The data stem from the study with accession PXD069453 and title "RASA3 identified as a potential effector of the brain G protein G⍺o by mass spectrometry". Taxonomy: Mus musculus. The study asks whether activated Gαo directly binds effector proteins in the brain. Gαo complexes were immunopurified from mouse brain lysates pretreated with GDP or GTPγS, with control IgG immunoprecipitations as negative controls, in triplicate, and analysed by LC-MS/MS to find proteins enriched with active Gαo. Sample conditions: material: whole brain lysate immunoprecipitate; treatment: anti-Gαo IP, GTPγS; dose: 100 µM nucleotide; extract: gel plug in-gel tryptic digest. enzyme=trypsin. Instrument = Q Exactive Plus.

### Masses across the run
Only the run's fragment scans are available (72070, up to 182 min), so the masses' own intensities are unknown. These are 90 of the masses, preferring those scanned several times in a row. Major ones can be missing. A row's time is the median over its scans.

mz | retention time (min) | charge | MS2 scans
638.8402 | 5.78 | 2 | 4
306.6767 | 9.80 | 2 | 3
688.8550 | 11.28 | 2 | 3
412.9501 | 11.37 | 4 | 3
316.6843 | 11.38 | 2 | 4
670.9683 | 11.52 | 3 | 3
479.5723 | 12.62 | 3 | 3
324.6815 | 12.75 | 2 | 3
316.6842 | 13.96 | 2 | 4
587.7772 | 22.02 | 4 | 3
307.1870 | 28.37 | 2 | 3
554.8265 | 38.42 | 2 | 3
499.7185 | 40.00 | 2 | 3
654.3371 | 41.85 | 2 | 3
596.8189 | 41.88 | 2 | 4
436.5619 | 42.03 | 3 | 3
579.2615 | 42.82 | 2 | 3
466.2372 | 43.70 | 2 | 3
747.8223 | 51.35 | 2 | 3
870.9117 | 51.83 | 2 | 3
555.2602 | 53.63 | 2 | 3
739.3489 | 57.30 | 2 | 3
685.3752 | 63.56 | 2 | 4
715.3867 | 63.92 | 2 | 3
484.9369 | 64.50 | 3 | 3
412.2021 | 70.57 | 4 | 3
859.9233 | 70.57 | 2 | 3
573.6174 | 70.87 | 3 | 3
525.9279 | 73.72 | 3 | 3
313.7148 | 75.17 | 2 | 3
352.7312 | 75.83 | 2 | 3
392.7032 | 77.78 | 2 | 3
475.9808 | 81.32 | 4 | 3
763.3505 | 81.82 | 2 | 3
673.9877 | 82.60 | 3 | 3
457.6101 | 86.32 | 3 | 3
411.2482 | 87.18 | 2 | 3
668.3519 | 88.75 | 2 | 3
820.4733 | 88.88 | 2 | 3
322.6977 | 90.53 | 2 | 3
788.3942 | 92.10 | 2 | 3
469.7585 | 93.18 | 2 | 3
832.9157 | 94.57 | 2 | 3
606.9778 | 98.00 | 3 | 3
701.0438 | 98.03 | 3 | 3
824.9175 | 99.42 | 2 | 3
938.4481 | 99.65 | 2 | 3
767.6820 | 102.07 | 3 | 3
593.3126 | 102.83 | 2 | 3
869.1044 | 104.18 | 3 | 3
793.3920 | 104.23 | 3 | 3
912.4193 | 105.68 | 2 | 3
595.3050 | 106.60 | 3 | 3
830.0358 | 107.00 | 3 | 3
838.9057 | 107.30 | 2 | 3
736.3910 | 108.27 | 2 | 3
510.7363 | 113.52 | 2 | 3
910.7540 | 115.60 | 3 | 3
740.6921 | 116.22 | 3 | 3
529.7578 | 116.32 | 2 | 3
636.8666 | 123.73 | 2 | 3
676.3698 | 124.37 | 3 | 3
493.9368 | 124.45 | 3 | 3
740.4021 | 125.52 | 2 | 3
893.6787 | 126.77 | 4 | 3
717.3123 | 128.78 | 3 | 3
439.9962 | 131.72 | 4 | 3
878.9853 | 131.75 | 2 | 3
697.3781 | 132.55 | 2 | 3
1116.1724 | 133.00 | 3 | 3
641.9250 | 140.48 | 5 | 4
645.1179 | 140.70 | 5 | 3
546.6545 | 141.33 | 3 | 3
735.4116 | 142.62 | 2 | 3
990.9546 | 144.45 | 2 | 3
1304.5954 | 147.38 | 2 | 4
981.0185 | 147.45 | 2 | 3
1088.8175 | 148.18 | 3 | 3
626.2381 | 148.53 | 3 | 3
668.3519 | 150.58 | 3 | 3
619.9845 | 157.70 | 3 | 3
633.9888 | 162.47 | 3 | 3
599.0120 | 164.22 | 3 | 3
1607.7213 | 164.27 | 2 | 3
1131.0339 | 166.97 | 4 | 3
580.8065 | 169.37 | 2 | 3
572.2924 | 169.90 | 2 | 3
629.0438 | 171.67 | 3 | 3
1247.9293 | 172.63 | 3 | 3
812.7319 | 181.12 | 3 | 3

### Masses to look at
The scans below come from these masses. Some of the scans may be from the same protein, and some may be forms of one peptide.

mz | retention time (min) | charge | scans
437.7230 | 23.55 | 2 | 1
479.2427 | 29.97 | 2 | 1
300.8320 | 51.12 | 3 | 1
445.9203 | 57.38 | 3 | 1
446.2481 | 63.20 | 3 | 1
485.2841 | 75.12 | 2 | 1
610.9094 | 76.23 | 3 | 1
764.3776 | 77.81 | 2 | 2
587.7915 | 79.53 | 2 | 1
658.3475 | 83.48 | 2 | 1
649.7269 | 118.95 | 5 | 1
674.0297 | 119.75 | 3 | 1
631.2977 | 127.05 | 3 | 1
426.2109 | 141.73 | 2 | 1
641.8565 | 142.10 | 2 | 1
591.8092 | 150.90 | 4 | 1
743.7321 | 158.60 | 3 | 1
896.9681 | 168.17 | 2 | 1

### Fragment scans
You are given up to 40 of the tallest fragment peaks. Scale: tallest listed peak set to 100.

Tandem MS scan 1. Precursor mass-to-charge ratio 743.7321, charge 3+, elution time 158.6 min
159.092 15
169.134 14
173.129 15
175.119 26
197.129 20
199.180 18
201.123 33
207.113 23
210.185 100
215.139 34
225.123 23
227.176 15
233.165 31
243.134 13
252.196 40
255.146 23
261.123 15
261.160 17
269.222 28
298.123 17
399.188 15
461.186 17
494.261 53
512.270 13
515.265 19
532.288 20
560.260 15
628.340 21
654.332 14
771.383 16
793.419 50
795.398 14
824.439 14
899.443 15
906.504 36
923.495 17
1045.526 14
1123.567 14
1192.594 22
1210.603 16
Labelled peaks:
y4 494.261
y7 793.419
y8 906.504
a2 215.139
b2-18 225.123
b11-18 1192.594
b11 1210.603
b4-18 399.188
b10 1123.567
b5-18 512.270
b2 243.134
Putative IDs: {"[Acetyl]-LSSSIVHEIDSILGNKPYSK": 0.35}
Protein: Voltage-gated potassium channel subunit beta-2 (Kcnab2, P62482), if the peptide is right

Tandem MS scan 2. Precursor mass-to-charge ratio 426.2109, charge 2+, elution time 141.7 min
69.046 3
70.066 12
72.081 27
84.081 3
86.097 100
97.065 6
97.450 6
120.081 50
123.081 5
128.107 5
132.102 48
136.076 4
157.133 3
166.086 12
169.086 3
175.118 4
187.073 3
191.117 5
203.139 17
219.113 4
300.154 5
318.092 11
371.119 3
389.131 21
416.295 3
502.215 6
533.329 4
Labelled peaks:
immonium L/I 86.097
immonium F 120.081
y1 132.102
b4 389.131
y2 203.139
b3 318.092
b5 502.215
internal FA-28 191.117
internal DAL 300.154
internal FA 219.113
b4-18 371.119
internal DA 187.073
Putative IDs: {"SDDALFAL": 0.99}
Protein: TOM1-like protein 2 (Tom1l2, Q5SRX1)

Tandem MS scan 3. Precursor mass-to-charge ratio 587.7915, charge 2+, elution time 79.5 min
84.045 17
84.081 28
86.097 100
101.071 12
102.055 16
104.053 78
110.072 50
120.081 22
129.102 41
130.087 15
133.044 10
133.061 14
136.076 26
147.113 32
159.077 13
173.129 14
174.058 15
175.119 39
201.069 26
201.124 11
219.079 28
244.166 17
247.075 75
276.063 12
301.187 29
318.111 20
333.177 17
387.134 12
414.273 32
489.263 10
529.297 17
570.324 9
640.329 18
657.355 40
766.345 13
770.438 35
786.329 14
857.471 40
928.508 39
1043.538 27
Labelled peaks:
immonium L/I 86.097
immonium M 104.053
b2 247.075
y1-18 129.102
y6 657.355
y8 857.471
y9 928.508
y7 770.438
y1 147.113
y4 414.273
y3 301.187
immonium K-17 84.081
a2 219.079
y10 1043.538
b3 318.111
y6-17 640.329
y5 529.297
y2 244.166
immonium Q-17 84.045
y1-17 130.087
internal SI-28 173.129
internal AS 159.077
b4-18 387.134
immonium Q 101.071
internal SI 201.124
Putative IDs: {"MDASIQDLGPK": 0.99}
Protein: TBC1 domain family member 24 (Tbc1d24, Q3UUG6)

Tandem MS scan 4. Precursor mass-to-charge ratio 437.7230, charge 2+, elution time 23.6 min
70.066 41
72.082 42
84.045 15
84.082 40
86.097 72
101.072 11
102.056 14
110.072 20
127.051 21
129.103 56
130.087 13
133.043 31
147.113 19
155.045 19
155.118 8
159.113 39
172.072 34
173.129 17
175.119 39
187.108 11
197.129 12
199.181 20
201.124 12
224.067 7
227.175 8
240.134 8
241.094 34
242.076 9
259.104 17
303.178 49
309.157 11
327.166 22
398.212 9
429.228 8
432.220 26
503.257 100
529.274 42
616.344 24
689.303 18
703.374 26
Labelled peaks:
y4 503.257
immonium L/I 86.097
y2 303.178
y1 175.119
b2 172.072
b3-18 241.094
y3 432.220
y6 703.374
y5 616.344
b2-17 155.045
b3 259.104
internal SL-28 173.129
immonium E-18 84.045
immonium E 102.056
internal SL 201.124
immonium Q 101.072
b3-17 242.076
Putative IDs: {"GNSLAEQR": 0.99}
Protein: TOM1-like protein 2 (Tom1l2, Q5SRX1)

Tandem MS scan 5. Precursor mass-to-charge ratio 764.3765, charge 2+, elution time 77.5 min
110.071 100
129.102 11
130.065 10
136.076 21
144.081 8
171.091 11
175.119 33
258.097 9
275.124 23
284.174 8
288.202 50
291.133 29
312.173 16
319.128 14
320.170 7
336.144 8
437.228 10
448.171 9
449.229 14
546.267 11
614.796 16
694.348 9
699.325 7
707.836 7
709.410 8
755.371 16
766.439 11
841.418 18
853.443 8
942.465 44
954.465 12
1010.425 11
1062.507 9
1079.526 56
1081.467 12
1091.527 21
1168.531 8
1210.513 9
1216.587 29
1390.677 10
Labelled peaks: -
Putative IDs: not identified

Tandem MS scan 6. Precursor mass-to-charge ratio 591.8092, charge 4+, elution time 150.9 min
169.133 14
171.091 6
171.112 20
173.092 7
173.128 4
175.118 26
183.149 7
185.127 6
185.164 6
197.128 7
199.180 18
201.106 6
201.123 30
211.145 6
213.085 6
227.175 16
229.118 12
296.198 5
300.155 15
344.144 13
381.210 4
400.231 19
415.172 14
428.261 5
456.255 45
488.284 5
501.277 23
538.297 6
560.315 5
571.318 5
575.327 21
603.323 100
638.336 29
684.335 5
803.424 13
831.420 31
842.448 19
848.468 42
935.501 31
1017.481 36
Labelled peaks:
b5 603.323
b4 456.255
y7 848.468
b9 1017.481
b7 831.420
y8 935.501
internal LS 201.123
y5 638.336
y1 175.118
y4 501.277
a5 575.327
internal GI 171.112
y3 400.231
internal GIE 300.155
a7 803.424
internal DLD 344.144
internal DL 229.118
internal PI-28 183.149
internal AL 185.127
internal PI 211.145
a4 428.261
y10^2+ 560.315
internal LS-28 173.128
Putative IDs: {"RGIEFPMADLDALSPIHTPQR": 0.99}
Protein: TOM1-like protein 2 (Tom1l2, Q5SRX1)

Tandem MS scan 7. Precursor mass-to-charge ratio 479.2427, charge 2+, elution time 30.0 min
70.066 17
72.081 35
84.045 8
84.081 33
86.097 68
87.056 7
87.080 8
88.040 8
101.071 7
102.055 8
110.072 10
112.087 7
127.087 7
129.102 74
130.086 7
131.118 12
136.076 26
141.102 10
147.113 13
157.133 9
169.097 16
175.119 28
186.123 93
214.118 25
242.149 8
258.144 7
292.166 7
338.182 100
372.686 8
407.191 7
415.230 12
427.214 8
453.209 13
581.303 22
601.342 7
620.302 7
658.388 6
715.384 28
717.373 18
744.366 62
Labelled peaks:
y2 338.182
a2 186.123
y5 744.366
immonium V 72.081
immonium K-17 84.081
y1 175.119
immonium Y 136.076
b2 214.118
y4 581.303
y3 453.209
immonium D 88.040
y5^2+ 372.686
internal YKD 407.191
immonium R-17 112.087
a1 87.056
internal YK 292.166
b5 620.302
Putative IDs: {"NVYKDYR": 0.99}
Protein: Dynamin-1 (Dnm1, P39053) (or a close relative)

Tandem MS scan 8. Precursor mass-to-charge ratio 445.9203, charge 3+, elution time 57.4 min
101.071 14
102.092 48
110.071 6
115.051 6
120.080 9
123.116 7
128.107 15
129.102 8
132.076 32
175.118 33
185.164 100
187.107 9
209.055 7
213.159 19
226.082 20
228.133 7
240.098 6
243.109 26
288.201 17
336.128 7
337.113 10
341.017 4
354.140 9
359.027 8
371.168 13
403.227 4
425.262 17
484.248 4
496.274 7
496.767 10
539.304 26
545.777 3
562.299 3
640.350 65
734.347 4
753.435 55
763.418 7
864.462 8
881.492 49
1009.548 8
Labelled peaks:
a2 185.164
y5 640.350
y6 753.435
y7 881.492
y1 175.118
internal NQ 243.109
y4 539.304
b2 213.159
y3 425.262
y2 288.201
immonium Q 101.071
internal NQQ 371.168
y8-17^2+ 496.767
y7-17 864.462
y8 1009.548
internal LN 228.133
y8-18^2+ 496.274
immonium H 110.071
internal LNQQ 484.248
y9^2+ 562.299
Putative IDs: {"VLNQQLTNHIR": 0.99}
Protein: Dynamin-1 (Dnm1, P39053) (or a close relative)

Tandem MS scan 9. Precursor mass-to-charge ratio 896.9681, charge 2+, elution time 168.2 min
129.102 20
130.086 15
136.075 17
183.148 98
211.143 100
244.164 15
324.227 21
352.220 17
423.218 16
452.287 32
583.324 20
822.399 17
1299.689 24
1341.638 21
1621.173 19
Labelled peaks:
b2 211.143
a2 183.148
b4 452.287
y11 1341.638
b3 324.227
b5 583.324
y1-18 129.102
y3 423.218
y1-17 130.086
Putative IDs: {"[Delta:H(2)C(2)]-ALLQMVQQFAVDFEK": 0.40}
Protein: Dynamin-1 (Dnm1, P39053) (or a close relative), if the peptide is right

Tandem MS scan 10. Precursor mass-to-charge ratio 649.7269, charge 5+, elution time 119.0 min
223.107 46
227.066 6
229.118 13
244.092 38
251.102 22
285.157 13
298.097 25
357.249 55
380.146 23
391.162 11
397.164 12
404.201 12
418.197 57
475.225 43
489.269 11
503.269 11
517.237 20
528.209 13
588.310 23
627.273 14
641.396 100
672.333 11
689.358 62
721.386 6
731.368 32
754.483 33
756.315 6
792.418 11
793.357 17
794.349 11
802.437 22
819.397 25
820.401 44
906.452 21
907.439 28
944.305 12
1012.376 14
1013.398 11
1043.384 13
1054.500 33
Labelled peaks:
y6 641.396
y3 357.249
internal AGD 244.092
y7 754.483
b2 298.097
b21^3+ 793.357
b5 627.273
internal LGN 285.157
b4 528.209
b3 397.164
b6 756.315
Putative IDs: {"HC[Carbamidomethyl]VMVEAAGDRTEEFHGHTVNLLGNLPLK": 0.90}
Protein: Chaperone Ric-8A (Ric8a, Q3TIR3)

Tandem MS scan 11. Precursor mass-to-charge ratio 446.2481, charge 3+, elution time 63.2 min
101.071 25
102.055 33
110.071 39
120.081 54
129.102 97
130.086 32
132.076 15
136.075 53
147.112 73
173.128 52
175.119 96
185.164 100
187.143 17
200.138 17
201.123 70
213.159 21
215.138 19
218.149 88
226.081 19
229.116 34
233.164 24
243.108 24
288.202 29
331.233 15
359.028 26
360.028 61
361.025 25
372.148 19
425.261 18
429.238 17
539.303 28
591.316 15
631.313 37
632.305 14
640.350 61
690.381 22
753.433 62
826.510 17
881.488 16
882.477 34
Labelled peaks:
a2 185.164
y1 175.119
y6 753.433
y5 640.350
immonium H 110.071
y2 288.202
y4 539.303
immonium Q 101.071
b2 213.159
internal N[Deamidated]QQ 372.148
y3 425.261
y7 881.488
Putative IDs: {"VLN[Deamidated]QQLTNHIR": 0.40, "VLNQQ[Deamidated]LTNHIR": 0.35, "VLNQ[Deamidated]QLTNHIR": 0.25}
The fragments leave the site open.
Protein: Dynamin-1 (Dnm1, P39053) (or a close relative)

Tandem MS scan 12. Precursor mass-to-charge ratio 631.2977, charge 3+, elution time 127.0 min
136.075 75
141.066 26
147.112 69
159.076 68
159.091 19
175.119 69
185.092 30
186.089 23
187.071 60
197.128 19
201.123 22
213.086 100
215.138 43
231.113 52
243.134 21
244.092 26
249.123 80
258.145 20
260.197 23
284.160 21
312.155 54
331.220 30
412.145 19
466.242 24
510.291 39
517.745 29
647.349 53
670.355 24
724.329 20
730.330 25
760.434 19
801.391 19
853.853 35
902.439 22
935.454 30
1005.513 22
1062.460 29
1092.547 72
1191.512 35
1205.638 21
Labelled peaks:
immonium Y 136.075
y9 1092.547
y1 147.112
y5 647.349
y4 510.291
internal GEG 244.092
y2 260.197
y8 1005.513
y10 1205.638
y6 760.434
b5-17 412.145
Putative IDs: {"AGEGNEEISNMIHSYIK": 0.99}
Protein: Kinesin-like protein KIF21A (Kif21a, Q9QXL2)

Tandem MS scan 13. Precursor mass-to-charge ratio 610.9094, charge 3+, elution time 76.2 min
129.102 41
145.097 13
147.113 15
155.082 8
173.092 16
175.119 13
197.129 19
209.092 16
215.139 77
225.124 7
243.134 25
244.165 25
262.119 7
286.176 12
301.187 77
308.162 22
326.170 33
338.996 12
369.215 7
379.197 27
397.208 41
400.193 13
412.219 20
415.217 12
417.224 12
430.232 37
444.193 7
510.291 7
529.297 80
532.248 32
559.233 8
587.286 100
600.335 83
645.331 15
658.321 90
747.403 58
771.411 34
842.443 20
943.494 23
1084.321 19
Labelled peaks: -
Putative IDs: none found

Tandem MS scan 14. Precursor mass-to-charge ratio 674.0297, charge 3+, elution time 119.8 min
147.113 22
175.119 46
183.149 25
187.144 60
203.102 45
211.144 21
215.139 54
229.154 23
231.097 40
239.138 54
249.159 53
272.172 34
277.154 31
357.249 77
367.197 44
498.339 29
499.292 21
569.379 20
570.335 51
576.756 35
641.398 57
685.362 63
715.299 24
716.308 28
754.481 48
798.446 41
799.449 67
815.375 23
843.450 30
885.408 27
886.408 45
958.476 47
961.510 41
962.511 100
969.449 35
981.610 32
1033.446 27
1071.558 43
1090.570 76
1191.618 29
Labelled peaks:
y3 357.249
y6 641.398
y7 754.481
a2 203.102
b2 231.097
b10^2+ 576.756
y9 981.610
y1 147.113
Putative IDs: {"TEEFHGHTVNLLGNLPLK at M+1": 0.90}
Protein: Chaperone Ric-8A (Ric8a, Q3TIR3)

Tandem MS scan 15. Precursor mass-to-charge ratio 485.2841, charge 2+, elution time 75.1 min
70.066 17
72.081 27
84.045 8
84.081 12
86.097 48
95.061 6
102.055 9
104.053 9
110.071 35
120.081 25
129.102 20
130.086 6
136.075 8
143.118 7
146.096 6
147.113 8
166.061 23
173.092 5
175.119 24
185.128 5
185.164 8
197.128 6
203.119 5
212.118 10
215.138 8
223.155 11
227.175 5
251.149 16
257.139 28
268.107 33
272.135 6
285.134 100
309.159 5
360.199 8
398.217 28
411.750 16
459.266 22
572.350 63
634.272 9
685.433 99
Labelled peaks:
b2 285.134
y6 685.433
y5 572.350
immonium L/I 86.097
immonium H 110.071
b3 398.217
a2 257.139
immonium V 72.081
immonium F 120.081
y1 175.119
y4 459.266
y7^2+ 411.750
internal HL 251.149
internal HL-28 223.155
y3 360.199
y2-17 272.135
internal LL 227.175
Putative IDs: {"FHLLVANR": 0.99}
Protein: TOM1-like protein 2 (Tom1l2, Q5SRX1)

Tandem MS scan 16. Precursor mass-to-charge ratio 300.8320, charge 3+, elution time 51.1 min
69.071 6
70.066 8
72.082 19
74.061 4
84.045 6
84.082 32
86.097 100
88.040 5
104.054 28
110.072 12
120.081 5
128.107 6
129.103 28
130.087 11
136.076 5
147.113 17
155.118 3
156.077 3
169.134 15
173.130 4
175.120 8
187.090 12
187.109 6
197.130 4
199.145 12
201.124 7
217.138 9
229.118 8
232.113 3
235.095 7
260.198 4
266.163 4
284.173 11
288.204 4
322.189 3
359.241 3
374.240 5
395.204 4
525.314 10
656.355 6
Labelled peaks:
immonium L/I 86.097
immonium K-17 84.082
y1-18 129.103
immonium M 104.054
y1 147.113
immonium H 110.072
y1-17 130.087
y2 284.173
y4 525.314
a2 217.138
immonium Q-17 84.045
y5 656.355
y3-17 395.204
y2-18 266.163
y1^2+ 74.061
Putative IDs: {"LMMLQHK": 0.98}
Protein: Kinesin-like protein KIF21A (Kif21a, Q9QXL2)

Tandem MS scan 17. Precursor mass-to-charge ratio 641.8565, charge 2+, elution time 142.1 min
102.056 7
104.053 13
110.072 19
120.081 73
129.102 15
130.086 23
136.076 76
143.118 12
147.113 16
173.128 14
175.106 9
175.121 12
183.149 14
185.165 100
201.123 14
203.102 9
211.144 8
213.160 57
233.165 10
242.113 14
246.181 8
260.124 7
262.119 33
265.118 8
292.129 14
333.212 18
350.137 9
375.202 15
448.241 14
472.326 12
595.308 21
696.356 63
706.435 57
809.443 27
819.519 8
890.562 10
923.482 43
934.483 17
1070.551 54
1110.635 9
Labelled peaks:
a2 185.165
immonium F 120.081
y6 696.356
b2 213.160
y9 1070.551
y8 923.482
internal FN 262.119
y7 809.443
y1-17 130.086
y5 595.308
y3 333.212
y1 147.113
y1-18 129.102
internal LFN 375.202
y4 448.241
internal FDS 350.137
y2 246.181
Putative IDs: {"VLFNITFDSVK": 0.99}
Protein: Chaperone Ric-8A (Ric8a, Q3TIR3)

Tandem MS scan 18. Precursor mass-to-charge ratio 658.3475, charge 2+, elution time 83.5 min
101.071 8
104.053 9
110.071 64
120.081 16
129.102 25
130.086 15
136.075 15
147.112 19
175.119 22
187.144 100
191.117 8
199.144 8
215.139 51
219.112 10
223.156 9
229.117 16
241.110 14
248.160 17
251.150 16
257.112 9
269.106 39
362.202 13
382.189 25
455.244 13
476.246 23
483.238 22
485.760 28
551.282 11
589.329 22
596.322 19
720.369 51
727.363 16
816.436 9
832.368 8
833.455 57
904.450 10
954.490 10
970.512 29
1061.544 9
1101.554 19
Labelled peaks:
a2 187.144
immonium H 110.071
y7 833.455
b2 215.139
y6 720.369
internal MH 269.106
y8 970.512
y8^2+ 485.760
y1-18 129.102
internal IMH 382.189
y4 476.246
b4 483.238
y5 589.329
y1 147.112
y9 1101.554
b5 596.322
y2 248.160
internal HL 251.150
b6 727.363
y1-17 130.086
internal MH-28 241.110
a4 455.244
y3 362.202
y9^2+ 551.282
b8 954.490
immonium M 104.053
internal HL-28 223.156
Putative IDs: {"TIMHLMINNTK": 0.99}
Protein: Dynamin-1 (Dnm1, P39053) (or a close relative)

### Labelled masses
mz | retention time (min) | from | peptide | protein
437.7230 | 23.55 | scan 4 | GNSLAEQR | Tom1l2
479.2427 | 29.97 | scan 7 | NVYKDYR | Dnm1 (or a close relative)
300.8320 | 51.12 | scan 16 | LMMLQHK | Kif21a
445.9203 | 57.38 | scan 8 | VLNQQLTNHIR | Dnm1 (or a close relative)
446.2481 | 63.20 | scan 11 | VLN[Deamidated]QQLTNHIR (site uncertain) | Dnm1 (or a close relative)
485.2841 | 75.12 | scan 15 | FHLLVANR | Tom1l2
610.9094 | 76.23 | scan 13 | unknown | -
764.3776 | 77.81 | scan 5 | unknown | -
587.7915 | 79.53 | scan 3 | MDASIQDLGPK | Tbc1d24
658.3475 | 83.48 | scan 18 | TIMHLMINNTK | Dnm1 (or a close relative)
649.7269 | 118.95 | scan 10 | HC[Carbamidomethyl]VMVEAAGDRTEEFHGHTVNLLGNLPLK | Ric8a
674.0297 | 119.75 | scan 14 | TEEFHGHTVNLLGNLPLK at M+1 | Ric8a
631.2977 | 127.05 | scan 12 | AGEGNEEISNMIHSYIK | Kif21a
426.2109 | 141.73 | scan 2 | SDDALFAL | Tom1l2
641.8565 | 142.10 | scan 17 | VLFNITFDSVK | Ric8a
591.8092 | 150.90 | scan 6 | RGIEFPMADLDALSPIHTPQR | Tom1l2
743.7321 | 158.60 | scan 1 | [Acetyl]-LSSSIVHEIDSILGNKPYSK (only a guess) | Kcnab2, if the peptide is right
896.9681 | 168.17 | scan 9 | [Delta:H(2)C(2)]-ALLQMVQQFAVDFEK (only a guess) | Dnm1 (or a close relative), if the peptide is right

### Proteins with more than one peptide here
- Scans 2, 4, 6 and 15: 4 peptides of TOM1-like protein 2 (Tom1l2, Q5SRX1). These scans cover residues 85-92, 147-167, 392-399 and 500-507 of its 507 residues.
- Scans 7, 8, 11 and 18: 3 peptides of Dynamin-1 (Dnm1, P39053). These scans cover residues 280-290, 595-601 and 684-694 of its 867 residues. Each could also come from a close relative. Scan 9 may belong here too.
- Scans 10, 14 and 17: 3 peptides of Chaperone Ric-8A (Ric8a, Q3TIR3). These scans cover residues 226-236 and 256-284 of its 530 residues.
- Scans 12 and 16: 2 peptides of Kinesin-like protein KIF21A (Kif21a, Q9QXL2). These scans cover residues 468-484 and 684-690 of its 1672 residues.